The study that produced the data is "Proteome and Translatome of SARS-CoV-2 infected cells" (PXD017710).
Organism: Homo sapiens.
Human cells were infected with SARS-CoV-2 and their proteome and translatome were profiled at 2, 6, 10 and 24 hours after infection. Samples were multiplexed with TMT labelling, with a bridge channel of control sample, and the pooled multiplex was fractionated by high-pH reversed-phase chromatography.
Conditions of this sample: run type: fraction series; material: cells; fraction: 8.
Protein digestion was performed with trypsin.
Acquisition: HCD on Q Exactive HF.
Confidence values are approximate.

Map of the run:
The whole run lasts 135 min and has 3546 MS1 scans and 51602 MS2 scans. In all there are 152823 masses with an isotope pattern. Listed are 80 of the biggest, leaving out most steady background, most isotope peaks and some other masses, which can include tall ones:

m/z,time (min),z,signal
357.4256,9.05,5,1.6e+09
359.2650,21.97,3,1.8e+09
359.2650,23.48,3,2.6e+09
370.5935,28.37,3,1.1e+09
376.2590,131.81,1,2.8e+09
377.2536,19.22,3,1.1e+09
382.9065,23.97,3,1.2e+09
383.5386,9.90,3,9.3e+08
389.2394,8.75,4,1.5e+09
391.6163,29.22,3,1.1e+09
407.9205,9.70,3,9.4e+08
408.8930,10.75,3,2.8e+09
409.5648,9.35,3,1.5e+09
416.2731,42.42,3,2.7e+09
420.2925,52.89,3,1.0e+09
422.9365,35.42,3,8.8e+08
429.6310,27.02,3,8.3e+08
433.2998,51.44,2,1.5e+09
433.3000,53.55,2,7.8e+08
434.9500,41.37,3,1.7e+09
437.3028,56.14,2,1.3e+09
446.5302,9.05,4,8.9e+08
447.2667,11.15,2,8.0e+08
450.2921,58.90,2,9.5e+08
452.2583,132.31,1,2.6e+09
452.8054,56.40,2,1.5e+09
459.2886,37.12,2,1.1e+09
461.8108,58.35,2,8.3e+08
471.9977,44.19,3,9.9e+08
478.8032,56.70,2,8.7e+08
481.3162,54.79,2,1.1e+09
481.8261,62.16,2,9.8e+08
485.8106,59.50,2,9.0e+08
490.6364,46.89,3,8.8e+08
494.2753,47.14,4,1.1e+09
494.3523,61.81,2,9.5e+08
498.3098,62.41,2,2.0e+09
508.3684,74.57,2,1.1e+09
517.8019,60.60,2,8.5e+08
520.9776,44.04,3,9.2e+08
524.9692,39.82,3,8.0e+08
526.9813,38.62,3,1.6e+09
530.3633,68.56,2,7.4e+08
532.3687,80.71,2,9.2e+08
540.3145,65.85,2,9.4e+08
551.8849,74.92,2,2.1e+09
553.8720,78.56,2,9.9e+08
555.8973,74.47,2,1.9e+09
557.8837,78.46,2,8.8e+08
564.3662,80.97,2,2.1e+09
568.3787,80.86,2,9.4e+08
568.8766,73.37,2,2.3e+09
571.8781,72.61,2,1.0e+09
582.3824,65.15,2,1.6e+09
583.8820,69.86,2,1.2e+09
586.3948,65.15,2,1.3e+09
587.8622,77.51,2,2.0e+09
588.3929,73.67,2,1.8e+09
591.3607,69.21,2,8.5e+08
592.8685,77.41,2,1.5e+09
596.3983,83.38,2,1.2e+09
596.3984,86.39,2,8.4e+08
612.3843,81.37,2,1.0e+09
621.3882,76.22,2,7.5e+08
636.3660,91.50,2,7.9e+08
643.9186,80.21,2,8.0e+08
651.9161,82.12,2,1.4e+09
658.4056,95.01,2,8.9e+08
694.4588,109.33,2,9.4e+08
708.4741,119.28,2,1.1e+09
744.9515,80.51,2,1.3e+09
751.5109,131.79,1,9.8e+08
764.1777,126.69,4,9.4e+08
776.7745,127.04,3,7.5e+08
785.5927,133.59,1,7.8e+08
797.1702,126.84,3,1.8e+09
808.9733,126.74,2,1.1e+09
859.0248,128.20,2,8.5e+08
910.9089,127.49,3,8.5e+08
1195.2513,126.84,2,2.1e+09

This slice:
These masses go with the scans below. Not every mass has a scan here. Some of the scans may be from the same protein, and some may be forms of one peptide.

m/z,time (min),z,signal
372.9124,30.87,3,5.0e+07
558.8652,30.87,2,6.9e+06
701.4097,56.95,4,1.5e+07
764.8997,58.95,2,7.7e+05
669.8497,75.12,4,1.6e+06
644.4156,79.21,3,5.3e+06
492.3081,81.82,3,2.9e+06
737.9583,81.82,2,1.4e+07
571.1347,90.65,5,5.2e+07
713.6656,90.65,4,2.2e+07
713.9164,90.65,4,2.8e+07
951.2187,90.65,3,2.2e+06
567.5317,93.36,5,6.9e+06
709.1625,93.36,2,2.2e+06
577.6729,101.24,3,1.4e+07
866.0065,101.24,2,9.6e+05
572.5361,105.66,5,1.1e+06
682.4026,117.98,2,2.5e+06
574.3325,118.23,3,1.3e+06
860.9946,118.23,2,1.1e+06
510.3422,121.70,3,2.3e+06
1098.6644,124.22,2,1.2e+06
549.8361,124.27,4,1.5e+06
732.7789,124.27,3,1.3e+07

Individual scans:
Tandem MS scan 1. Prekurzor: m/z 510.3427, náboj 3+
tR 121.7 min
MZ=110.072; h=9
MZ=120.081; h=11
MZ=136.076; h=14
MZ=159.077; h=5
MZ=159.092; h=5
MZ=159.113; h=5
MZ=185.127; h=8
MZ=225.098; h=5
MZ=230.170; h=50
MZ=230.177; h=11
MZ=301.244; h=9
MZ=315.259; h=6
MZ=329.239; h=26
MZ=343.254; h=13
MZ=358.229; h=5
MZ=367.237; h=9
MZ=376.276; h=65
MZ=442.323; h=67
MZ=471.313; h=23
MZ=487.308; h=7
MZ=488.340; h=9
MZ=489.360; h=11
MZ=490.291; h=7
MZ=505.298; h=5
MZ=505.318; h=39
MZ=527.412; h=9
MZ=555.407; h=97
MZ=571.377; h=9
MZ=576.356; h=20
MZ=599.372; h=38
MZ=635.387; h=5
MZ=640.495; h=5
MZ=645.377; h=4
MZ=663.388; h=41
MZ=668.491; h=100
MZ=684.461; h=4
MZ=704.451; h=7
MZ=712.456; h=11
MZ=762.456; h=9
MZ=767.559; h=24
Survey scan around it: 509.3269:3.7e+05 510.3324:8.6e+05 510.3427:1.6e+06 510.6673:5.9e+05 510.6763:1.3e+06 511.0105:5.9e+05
Possible peptides:
1. [TMT6plex]-VLILVVSAEK[TMT6plex] [confident, 99%]
Annotated peaks: 159.077: internal SA, 230.170: tag ion, 301.244: a1, 329.239: b1, 376.276: y1, 442.323: b2, 487.308: y2-H2O, 505.318: y2, 527.412: a3, 555.407: b3, 576.356: y3, 640.495: a4, 645.377: y4-H2O, 663.388: y4, 668.491: b4, 762.456: y5, 767.559: b5

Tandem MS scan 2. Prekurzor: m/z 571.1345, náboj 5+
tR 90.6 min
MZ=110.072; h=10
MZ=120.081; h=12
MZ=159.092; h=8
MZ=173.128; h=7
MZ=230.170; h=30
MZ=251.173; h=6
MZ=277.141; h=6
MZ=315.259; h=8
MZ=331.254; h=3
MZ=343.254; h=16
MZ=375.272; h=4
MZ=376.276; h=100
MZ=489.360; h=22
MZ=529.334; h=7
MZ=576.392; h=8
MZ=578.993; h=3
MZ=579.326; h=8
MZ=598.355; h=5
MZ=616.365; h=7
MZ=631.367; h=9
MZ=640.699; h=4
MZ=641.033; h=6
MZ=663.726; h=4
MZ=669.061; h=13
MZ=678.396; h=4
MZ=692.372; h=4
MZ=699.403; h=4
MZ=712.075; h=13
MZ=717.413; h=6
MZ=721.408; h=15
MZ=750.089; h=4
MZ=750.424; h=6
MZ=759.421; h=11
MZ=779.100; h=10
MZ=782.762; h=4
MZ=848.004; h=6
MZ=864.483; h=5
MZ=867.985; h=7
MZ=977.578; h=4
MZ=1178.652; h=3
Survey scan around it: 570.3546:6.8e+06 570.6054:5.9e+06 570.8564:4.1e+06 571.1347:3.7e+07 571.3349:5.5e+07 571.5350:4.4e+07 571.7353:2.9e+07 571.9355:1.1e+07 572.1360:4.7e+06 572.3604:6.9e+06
Possible peptides:
1. [TMT6plex]-LWSTFHRPELVRPALENSLK[TMT6plex] [confident, 99%]
Annotated peaks: 110.072: immonium H, 120.081: immonium F, 159.092: immonium W, 230.170: tag ion, 315.259: a1, 343.254: b1, 376.276: y1, 489.360: y2, 529.334: b2, 576.392: y3, 579.326: b7^2+, 598.355: b3-H2O, 616.365: b3, 640.699: b14^3+, 641.033: b14^3+ isotope, 678.396: b15^3+, 692.372: b9^2+, 699.403: b4-H2O, 717.413: b4, 721.408: b16^3+, 759.421: b17^3+, 848.004: y13^2+, 864.483: b5, 867.985: b12-NH3^2+

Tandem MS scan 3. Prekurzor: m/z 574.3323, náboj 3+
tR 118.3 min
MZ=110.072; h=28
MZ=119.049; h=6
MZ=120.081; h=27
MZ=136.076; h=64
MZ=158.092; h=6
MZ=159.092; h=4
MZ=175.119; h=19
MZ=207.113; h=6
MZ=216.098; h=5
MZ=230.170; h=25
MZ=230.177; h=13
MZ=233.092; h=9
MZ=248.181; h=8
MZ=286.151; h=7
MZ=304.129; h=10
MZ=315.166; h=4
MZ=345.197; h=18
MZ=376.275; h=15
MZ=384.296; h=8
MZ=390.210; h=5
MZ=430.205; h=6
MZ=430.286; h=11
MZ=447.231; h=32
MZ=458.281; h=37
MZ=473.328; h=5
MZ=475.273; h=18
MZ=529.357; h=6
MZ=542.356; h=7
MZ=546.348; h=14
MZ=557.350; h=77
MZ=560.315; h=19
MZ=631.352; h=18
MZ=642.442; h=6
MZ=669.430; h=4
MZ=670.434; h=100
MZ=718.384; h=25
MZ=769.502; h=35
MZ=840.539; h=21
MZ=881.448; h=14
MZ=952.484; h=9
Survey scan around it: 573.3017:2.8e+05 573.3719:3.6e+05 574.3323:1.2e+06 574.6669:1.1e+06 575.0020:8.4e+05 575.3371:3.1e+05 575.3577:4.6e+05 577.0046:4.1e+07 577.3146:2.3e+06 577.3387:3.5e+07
Possible peptides:
1. [TMT6plex]-DIVLVAYSALGSQR [confident, 99%]
Annotated peaks: 136.076: immonium Y, 158.092: y1-NH3, 175.119: y1, 216.098: internal SQ, 230.170: tag ion, 286.151: y2-NH3, 345.197: b1, 390.210: y3, 430.205: y4-NH3, 430.286: a2, 447.231: y4, 458.281: b2, 529.357: a3, 557.350: b3, 560.315: y5, 631.352: y6, 642.442: a4, 670.434: b4, 718.384: y7, 769.502: b5, 840.539: b6, 881.448: y8, 952.484: y9

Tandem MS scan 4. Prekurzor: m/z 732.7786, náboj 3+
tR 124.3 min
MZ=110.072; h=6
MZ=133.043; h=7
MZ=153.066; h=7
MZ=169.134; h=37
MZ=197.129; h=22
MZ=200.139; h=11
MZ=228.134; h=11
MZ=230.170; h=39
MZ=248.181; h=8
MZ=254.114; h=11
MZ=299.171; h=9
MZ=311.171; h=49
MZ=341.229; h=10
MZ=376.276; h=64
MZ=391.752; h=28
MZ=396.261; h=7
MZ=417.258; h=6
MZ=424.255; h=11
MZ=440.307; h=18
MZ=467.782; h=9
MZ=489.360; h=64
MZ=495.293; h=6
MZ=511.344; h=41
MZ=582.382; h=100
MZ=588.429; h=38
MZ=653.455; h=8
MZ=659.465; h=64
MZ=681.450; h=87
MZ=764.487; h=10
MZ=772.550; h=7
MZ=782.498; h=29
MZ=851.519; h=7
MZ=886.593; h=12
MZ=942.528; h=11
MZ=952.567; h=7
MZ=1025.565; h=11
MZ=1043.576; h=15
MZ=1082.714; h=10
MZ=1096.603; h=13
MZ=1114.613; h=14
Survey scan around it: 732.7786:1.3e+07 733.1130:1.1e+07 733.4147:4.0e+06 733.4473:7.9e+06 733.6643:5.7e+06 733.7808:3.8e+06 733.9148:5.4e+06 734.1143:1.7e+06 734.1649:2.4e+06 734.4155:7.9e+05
Possible peptides:
1. [TMT6plex]-PLAAVTC[Carbamidomethyl]TAPVNIAVIK[TMT6plex] [confident, 99%]
Annotated peaks: 133.043: immonium C(cam), 169.134: internal PV-CO, 197.129: internal PV, 200.139: internal NI-CO, 228.134: internal NI, 230.170: tag ion, 299.171: internal NIA, 311.171: internal PVN, 376.276: y1, 424.255: internal PVNI, 440.307: b2, 489.360: y2, 495.293: internal PVNIA, 511.344: b3, 582.382: b4, 588.429: y3, 653.455: a5, 659.465: y4, 681.450: b5, 764.487: b6-H2O, 772.550: y5, 782.498: b6, 886.593: y6, 942.528: b7, 1025.565: b8-H2O, 1043.576: b8, 1082.714: y8, 1096.603: b9-H2O, 1114.613: b9

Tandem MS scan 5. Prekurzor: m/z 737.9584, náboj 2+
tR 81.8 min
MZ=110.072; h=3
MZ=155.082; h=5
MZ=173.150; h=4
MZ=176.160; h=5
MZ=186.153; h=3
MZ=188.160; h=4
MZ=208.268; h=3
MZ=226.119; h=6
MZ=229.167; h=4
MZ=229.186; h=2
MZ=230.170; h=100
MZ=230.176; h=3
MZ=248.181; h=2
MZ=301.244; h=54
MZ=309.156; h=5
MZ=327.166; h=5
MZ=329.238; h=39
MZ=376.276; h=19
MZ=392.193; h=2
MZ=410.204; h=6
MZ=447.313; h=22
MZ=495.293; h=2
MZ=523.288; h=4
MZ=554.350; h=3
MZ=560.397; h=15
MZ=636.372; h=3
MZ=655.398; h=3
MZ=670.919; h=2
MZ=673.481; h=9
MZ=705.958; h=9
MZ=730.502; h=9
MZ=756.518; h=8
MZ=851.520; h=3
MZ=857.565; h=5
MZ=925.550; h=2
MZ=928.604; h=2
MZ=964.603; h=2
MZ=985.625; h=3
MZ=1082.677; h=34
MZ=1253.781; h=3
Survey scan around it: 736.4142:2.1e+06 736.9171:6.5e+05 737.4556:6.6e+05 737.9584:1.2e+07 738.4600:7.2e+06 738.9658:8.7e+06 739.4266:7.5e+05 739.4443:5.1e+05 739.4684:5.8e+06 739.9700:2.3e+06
Possible peptides:
1. [TMT6plex]-VPGATM[Oxidation]LLAK[TMT6plex] [confident, 99%]
Annotated peaks: 226.119: internal PGA, 230.170: tag ion, 301.244: a1, 327.166: internal PGAT, 329.238: b1, 376.276: y1, 447.313: y2, 554.350: b4, 560.397: y3, 655.398: b5, 673.481: y4, 705.958: precursor-CH4SO^2+, 756.518: y5-CH4SO, 851.520: b7-CH4SO, 857.565: y6-CH4SO, 928.604: y7-CH4SO, 964.603: b8-CH4SO, 985.625: y8-CH4SO, 1082.677: y9-CH4SO

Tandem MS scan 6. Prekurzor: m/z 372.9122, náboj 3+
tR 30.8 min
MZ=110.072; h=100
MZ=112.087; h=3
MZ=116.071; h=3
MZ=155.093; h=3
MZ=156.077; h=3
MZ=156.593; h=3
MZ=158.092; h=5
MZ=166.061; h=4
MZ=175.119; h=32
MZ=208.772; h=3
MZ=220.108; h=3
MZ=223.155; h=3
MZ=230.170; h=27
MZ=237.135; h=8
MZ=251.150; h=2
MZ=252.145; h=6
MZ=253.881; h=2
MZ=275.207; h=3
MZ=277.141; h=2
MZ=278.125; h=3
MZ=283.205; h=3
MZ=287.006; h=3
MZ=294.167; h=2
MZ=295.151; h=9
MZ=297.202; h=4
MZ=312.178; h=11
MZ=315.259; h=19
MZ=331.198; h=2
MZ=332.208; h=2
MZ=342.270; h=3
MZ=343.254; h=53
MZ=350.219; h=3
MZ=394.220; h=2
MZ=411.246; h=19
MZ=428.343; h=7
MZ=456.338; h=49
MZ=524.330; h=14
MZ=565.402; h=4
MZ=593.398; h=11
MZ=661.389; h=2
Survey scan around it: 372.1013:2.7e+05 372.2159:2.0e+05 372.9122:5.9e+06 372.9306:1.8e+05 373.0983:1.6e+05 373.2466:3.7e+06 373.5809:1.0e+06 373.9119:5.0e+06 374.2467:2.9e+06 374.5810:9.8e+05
Possible peptides:
1. [TMT6plex]-IIHLVHR [confident, 99%]
Annotated peaks: 110.072: immonium H, 112.087: immonium R-NH3, 156.593: y2^2+, 158.092: y1-NH3, 175.119: y1, 223.155: internal IH-CO, 230.170: tag ion, 237.135: internal VH, 251.150: internal IH, 294.167: y2-H2O, 295.151: y2-NH3, 297.202: b3^2+, 312.178: y2, 315.259: a1, 331.198: y5^2+, 343.254: b1, 350.219: internal HLV, 394.220: y3-NH3, 411.246: y3, 428.343: a2, 456.338: b2, 524.330: y4, 565.402: a3, 593.398: b3, 661.389: y5

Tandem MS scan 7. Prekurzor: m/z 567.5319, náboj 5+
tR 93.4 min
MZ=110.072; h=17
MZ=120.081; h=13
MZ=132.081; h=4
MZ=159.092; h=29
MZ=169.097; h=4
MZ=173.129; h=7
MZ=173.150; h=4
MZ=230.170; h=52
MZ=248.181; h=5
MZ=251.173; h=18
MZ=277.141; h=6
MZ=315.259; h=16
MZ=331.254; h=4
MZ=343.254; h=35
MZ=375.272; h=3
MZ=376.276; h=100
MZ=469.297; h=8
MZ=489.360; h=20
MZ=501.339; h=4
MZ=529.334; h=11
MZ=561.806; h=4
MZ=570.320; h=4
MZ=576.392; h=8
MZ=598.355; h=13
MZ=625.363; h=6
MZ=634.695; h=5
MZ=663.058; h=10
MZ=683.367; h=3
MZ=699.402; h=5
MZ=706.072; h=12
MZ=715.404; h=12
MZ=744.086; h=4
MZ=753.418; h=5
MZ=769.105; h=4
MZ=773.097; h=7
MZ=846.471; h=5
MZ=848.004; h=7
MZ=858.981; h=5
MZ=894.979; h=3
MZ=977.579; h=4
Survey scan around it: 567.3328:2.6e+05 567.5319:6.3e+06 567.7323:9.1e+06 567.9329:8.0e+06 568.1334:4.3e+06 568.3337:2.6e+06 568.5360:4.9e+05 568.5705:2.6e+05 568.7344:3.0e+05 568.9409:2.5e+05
Against scan 2, the neutral mass is about 18.01 Da lighter. Shared peaks include that scan's b1, b2, y1, y2, y3 and y13^2+. Shifted by that mass, divided by the ion's charge: scan 2's b3 to 598.355, b4 to 699.402, b5 to 846.471, b7^2+ to 570.320, b9^2+ to 683.367.
Possible peptides:
1. [TMT6plex]-LWS[Dehydrated]TFHRPELVRPALENSLK[TMT6plex] [probable, 85%]
2. [TMT6plex]-LWST[Dehydrated]FHRPELVRPALENSLK[TMT6plex] [unlikely, 5%]
The site of the modification is ambiguous.
Annotated peaks, taking the likeliest candidate: 110.072: immonium H, 120.081: immonium F, 159.092: immonium W, 169.097: internal PA, 230.170: tag ion, 315.259: a1, 343.254: b1, 376.276: y1, 489.360: y2, 501.339: a2, 529.334: b2, 561.806: b7-NH3^2+, 570.320: b7^2+, 576.392: y3, 598.355: b3, 634.695: b14^3+, 683.367: b9^2+, 699.402: b4, 715.404: b16^3+, 753.418: b17^3+, 769.105: y18^3+, 846.471: b5, 848.004: y13^2+, 858.981: b12-NH3^2+

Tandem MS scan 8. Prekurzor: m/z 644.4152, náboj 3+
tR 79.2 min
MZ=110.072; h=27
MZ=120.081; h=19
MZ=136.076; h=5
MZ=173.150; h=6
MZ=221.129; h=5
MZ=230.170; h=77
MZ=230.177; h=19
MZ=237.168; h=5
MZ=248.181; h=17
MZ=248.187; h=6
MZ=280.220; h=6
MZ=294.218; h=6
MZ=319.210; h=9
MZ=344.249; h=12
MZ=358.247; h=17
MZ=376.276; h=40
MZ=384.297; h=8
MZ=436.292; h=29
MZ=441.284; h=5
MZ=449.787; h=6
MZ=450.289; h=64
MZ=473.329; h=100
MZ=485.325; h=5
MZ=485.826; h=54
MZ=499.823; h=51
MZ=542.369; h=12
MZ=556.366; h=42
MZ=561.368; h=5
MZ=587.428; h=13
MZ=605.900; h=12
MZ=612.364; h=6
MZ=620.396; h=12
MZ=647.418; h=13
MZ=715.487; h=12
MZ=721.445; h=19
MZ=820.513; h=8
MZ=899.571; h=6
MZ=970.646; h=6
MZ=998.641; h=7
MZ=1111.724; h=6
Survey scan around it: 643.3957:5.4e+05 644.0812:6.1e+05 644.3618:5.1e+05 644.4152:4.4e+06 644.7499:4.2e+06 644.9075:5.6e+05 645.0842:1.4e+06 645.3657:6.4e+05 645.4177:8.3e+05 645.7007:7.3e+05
Possible peptides:
1. [TMT6plex]-K[TMT6plex]QPSVLVTFPK[TMT6plex] [confident, 99%]
Annotated peaks: 120.081: immonium F, 230.170: tag ion, 237.168: y2^2+, 294.218: b1^2+, 358.247: b2^2+, 376.276: y1, 441.284: b4-H2O^2+, 450.289: b4^2+, 473.329: y2, 499.823: b5^2+, 556.366: b6^2+, 587.428: b1, 605.900: b7^2+, 620.396: y3, 647.418: b8-H2O^2+, 715.487: b2, 721.445: y4, 820.513: y5, 899.571: b4, 970.646: a5, 998.641: b5, 1111.724: b6

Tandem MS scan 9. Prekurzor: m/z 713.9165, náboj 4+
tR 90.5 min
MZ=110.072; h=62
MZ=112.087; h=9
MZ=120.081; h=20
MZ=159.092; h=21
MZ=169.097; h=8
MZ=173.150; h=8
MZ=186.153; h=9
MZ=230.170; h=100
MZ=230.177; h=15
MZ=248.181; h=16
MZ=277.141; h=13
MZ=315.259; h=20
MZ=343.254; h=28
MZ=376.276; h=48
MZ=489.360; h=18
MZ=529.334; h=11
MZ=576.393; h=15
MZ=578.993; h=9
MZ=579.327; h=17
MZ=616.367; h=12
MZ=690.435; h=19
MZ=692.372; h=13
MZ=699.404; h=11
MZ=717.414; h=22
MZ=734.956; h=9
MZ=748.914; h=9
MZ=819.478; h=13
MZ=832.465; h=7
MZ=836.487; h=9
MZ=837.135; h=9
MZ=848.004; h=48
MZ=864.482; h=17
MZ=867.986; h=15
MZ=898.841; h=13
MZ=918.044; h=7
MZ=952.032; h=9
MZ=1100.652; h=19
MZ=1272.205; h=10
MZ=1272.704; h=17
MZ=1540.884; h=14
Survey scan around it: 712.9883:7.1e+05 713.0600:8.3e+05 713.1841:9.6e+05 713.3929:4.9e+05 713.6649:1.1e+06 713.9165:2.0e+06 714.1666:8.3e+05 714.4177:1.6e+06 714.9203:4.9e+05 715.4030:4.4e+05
Possible peptides:
1. [TMT6plex]-LWSTFHRPELVRPALENSLK[TMT6plex] via the M+1 peak [confident, 99%]
Annotated peaks: 110.072: immonium H, 112.087: immonium R-NH3, 120.081: immonium F, 159.092: immonium W, 169.097: internal PA, 230.170: tag ion, 315.259: a1, 343.254: b1, 376.276: y1, 489.360: y2, 529.334: b2, 576.393: y3, 579.327: b7^2+, 616.367: b3, 690.435: y4, 692.372: b9^2+, 699.404: b4-H2O, 717.414: b4, 734.956: y11^2+, 748.914: b10^2+, 819.478: y5, 836.487: a5, 837.135: y19^3+, 848.004: y13^2+, 864.482: b5, 867.986: b12-NH3^2+, 952.032: b14-NH3^2+, 1100.652: y8

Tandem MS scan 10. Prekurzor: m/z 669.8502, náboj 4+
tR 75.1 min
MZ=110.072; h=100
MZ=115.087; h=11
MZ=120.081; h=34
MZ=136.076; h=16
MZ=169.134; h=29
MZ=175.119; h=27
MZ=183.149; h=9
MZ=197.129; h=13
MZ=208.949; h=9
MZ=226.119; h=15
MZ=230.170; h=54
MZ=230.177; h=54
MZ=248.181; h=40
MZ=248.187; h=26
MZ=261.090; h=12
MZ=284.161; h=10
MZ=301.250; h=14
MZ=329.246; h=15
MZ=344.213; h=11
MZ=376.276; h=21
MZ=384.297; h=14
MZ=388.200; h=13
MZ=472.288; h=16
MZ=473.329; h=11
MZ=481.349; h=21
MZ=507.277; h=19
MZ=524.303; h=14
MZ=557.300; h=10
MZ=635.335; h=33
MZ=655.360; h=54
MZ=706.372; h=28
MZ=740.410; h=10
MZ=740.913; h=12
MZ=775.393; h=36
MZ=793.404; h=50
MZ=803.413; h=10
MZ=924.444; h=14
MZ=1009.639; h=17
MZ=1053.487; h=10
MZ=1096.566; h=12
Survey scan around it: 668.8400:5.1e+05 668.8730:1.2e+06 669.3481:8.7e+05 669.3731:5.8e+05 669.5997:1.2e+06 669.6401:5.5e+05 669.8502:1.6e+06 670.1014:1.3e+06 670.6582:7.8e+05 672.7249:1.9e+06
Possible peptides: unknown

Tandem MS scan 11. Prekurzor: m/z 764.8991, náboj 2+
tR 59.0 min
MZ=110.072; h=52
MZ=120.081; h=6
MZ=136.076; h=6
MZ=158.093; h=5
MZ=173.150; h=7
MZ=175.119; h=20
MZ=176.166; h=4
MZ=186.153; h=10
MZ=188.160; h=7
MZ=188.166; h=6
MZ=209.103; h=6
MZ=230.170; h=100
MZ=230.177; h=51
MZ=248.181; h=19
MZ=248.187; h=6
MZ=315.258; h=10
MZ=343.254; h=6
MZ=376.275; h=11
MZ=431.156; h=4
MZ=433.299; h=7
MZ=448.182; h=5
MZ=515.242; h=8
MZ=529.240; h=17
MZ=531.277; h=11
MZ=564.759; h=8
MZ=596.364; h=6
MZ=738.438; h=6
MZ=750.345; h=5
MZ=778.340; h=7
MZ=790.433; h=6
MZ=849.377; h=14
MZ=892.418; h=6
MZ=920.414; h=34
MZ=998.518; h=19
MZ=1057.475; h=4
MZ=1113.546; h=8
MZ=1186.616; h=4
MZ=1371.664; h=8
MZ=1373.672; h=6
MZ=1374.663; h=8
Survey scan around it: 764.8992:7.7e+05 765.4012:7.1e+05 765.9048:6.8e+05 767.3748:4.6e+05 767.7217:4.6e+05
Possible peptides:
1. [TMT6plex]-WDSC[Carbamidomethyl]AAHAILR [confident, 99%]
Annotated peaks: 110.072: immonium H, 158.093: y1-NH3, 175.119: y1, 230.170: tag ion, 529.240: b7^2+, 531.277: b2, 564.759: b8^2+, 750.345: a4, 778.340: b4, 849.377: b5, 892.418: a6, 920.414: b6, 998.518: y9, 1057.475: b7, 1113.546: y10

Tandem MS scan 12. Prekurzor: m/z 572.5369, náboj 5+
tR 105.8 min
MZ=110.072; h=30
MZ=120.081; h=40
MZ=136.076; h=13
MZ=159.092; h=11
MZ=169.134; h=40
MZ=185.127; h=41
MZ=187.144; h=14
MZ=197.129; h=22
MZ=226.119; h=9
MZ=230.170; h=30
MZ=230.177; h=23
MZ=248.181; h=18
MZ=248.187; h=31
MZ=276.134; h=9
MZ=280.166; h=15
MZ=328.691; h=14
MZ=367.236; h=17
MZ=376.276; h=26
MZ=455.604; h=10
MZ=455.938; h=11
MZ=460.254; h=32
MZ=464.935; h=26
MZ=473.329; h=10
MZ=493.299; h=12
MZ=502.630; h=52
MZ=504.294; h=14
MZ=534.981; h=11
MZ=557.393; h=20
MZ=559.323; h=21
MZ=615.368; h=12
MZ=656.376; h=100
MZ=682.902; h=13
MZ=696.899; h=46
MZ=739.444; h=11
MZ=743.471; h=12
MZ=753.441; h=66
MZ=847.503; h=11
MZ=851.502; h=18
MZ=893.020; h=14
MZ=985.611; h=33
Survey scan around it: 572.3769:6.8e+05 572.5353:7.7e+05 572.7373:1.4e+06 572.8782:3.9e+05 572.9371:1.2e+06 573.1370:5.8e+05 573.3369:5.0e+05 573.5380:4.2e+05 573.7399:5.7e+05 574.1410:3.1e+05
Possible peptides: no reliable match

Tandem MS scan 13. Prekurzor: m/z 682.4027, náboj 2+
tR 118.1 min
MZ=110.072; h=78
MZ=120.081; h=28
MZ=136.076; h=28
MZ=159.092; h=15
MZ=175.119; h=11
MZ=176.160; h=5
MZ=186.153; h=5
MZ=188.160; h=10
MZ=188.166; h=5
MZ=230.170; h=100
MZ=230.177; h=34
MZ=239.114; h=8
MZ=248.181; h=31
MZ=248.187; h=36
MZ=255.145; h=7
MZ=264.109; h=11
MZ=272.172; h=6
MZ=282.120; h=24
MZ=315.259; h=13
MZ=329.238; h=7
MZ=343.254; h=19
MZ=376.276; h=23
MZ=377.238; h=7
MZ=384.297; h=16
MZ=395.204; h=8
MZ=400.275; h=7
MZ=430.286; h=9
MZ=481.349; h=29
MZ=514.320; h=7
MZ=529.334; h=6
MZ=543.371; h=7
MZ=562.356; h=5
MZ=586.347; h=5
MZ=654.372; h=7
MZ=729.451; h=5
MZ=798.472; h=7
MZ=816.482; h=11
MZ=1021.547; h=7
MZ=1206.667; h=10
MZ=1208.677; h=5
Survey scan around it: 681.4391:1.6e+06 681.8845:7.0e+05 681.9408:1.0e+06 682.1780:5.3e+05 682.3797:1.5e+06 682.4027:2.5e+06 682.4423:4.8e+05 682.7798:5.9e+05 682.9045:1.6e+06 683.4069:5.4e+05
Possible peptides:
1. [TMT6plex]-ISLWSLYPR [confident, 99%]
Annotated peaks: 136.076: immonium Y, 159.092: immonium W, 175.119: y1, 230.170: tag ion, 255.145: y2-NH3, 272.172: y2, 315.259: a1, 343.254: b1, 430.286: b2, 543.371: b3, 729.451: b4, 798.472: b5-H2O, 816.482: b5, 1021.547: y8

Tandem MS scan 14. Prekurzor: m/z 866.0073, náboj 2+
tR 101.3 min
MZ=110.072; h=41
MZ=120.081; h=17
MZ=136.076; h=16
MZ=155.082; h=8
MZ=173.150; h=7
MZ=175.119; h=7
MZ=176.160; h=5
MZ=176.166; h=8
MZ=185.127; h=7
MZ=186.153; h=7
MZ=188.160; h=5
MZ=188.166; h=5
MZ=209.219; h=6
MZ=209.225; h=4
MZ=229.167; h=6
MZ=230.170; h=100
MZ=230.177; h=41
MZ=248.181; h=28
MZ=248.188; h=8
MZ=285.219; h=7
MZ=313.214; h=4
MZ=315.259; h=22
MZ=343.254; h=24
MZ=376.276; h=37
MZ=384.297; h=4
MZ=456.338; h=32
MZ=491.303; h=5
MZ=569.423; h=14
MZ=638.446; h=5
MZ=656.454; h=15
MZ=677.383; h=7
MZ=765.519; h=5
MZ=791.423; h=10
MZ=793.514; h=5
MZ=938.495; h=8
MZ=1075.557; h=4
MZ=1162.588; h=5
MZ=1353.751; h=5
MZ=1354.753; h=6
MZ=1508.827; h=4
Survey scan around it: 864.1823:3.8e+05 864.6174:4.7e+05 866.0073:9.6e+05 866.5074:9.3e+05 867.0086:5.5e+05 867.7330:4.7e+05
Possible peptides:
1. [TMT6plex]-ILLSHFNWDK[TMT6plex] [confident, 99%]
Annotated peaks: 110.072: immonium H, 120.081: immonium F, 230.170: tag ion, 315.259: a1, 343.254: b1, 376.276: y1, 456.338: b2, 491.303: y2, 569.423: b3, 638.446: b4-H2O, 656.454: b4, 677.383: y3, 765.519: a5, 791.423: y4, 793.514: b5, 938.495: y5, 1075.557: y6, 1162.588: y7

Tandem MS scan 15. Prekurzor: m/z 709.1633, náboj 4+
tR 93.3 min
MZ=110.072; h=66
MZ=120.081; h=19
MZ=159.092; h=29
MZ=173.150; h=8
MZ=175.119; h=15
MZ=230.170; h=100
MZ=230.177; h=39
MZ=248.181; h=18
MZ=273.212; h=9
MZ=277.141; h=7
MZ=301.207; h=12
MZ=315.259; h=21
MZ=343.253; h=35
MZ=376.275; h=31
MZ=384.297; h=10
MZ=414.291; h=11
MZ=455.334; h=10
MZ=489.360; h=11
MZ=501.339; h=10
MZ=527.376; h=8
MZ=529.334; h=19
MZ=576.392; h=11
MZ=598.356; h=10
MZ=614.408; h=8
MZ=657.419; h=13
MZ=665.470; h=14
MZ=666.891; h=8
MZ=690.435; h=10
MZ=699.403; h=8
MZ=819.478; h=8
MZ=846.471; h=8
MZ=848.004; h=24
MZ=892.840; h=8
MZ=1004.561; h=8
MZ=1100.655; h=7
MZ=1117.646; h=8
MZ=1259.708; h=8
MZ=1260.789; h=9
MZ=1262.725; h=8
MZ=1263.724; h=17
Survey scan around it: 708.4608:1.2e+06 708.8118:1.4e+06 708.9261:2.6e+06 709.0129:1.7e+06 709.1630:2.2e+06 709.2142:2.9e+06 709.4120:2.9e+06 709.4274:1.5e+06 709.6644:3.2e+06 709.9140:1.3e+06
Same neutral mass as scan 7, in a different charge state and at about the same time. The peaks in common include that scan's b2, b3, b4, b5, y1, y2, y3 and y13^2+.
Possible peptides:
1. [TMT6plex]-LWS[Dehydrated]TFHRPELVRPALENSLK[TMT6plex] [likely, 80%]
2. [TMT6plex]-LWST[Dehydrated]FHRPELVRPALENSLK[TMT6plex] [unlikely, 5%]
The site of the modification is ambiguous.
Annotated peaks, taking the likeliest candidate: 110.072: immonium H, 120.081: immonium F, 159.092: immonium W, 230.170: tag ion, 315.259: a1, 343.253: b1, 376.275: y1, 489.360: y2, 501.339: a2, 529.334: b2, 576.392: y3, 598.356: b3, 690.435: y4, 699.403: b4, 819.478: y5, 846.471: b5, 848.004: y13^2+, 1100.655: y8

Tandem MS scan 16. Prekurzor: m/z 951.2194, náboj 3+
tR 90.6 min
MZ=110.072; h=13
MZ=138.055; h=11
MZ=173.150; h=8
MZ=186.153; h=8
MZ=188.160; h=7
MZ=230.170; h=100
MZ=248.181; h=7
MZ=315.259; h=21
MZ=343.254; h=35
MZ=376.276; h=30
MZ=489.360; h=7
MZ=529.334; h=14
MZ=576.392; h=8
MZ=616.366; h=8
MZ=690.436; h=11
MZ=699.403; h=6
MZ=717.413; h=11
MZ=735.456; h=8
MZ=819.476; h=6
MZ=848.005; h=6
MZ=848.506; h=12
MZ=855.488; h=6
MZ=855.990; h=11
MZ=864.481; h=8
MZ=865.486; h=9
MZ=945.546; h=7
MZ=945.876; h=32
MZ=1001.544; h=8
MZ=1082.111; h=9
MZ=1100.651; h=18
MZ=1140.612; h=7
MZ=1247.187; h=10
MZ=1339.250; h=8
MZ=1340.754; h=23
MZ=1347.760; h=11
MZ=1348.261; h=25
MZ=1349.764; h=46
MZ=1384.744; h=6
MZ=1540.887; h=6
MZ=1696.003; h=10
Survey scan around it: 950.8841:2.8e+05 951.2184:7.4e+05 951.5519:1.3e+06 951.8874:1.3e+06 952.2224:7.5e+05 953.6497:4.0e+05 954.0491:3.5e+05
Same neutral mass as scan 2, in a different charge state and at about the same time. Recurring here: that scan's b2, b3, b4, b5, y1, y2, y3 and y13^2+.
Possible peptides:
1. [TMT6plex]-LWSTFHRPELVRPALENSLK[TMT6plex] [confident, 99%]
Annotated peaks: 110.072: immonium H, 230.170: tag ion, 315.259: a1, 343.254: b1, 376.276: y1, 489.360: y2, 529.334: b2, 576.392: y3, 616.366: b3, 690.436: y4, 699.403: b4-H2O, 717.413: b4, 819.476: y5, 848.005: y13^2+, 848.506: y13^2+ isotope, 864.481: b5, 865.486: b5 isotope, 945.546: precursor-NH3^3+, 1001.544: b6, 1100.651: y8, 1140.612: b7-NH3

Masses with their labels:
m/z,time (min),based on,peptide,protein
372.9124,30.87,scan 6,[TMT6plex]-IIHLVHR,MVD
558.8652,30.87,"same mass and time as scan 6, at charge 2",[TMT6plex]-IIHLVHR,MVD
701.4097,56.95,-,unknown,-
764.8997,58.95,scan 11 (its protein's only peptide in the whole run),[TMT6plex]-WDSC[Carbamidomethyl]AAHAILR,INPP1 (rests on one peptide)
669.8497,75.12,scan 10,unknown,-
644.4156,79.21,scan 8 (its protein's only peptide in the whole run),[TMT6plex]-K[TMT6plex]QPSVLVTFPK[TMT6plex],ANKRD17 (rests on one peptide)
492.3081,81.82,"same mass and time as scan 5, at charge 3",[TMT6plex]-VPGATM[Oxidation]LLAK[TMT6plex],ALDH6A1
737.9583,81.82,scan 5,[TMT6plex]-VPGATM[Oxidation]LLAK[TMT6plex],ALDH6A1
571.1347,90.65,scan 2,[TMT6plex]-LWSTFHRPELVRPALENSLK[TMT6plex],AKR1C3
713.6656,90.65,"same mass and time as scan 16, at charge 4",[TMT6plex]-LWSTFHRPELVRPALENSLK[TMT6plex],AKR1C3
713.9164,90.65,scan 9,[TMT6plex]-LWSTFHRPELVRPALENSLK[TMT6plex] via the M+1 peak,AKR1C3
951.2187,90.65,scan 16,[TMT6plex]-LWSTFHRPELVRPALENSLK[TMT6plex],AKR1C3
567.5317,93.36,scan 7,[TMT6plex]-LWS[Dehydrated]TFHRPELVRPALENSLK[TMT6plex] (site uncertain),AKR1C3
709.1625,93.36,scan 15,[TMT6plex]-LWS[Dehydrated]TFHRPELVRPALENSLK[TMT6plex] (site uncertain),AKR1C3
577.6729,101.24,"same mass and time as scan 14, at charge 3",[TMT6plex]-ILLSHFNWDK[TMT6plex],ARIH1
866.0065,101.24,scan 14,[TMT6plex]-ILLSHFNWDK[TMT6plex],ARIH1
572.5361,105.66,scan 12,unknown,-
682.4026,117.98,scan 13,[TMT6plex]-ISLWSLYPR,GNB1L
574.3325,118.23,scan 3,[TMT6plex]-DIVLVAYSALGSQR,AKR1C3 (or a close relative)
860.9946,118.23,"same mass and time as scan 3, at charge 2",[TMT6plex]-DIVLVAYSALGSQR,AKR1C3 (or a close relative)
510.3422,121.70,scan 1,[TMT6plex]-VLILVVSAEK[TMT6plex],MVD
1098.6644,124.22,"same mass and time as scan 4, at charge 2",[TMT6plex]-PLAAVTC[Carbamidomethyl]TAPVNIAVIK[TMT6plex],MVD
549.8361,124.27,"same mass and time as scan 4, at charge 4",[TMT6plex]-PLAAVTC[Carbamidomethyl]TAPVNIAVIK[TMT6plex],MVD
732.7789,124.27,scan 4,[TMT6plex]-PLAAVTC[Carbamidomethyl]TAPVNIAVIK[TMT6plex],MVD

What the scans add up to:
- Scans 1, 4 and 6: 3 peptides of Diphosphomevalonate decarboxylase (MVD, P53602). These scans cover residues 6-22, 197-206 and 284-290 of its 400 residues.
- Scans 2, 3, 7, 9, 15 and 16: 2 peptides of Aldo-keto reductase family 1 member C3 (AKR1C3, P42330). These scans cover residues 85-104 and 210-223 of its 323 residues. 1 of the peptides could also come from a close relative.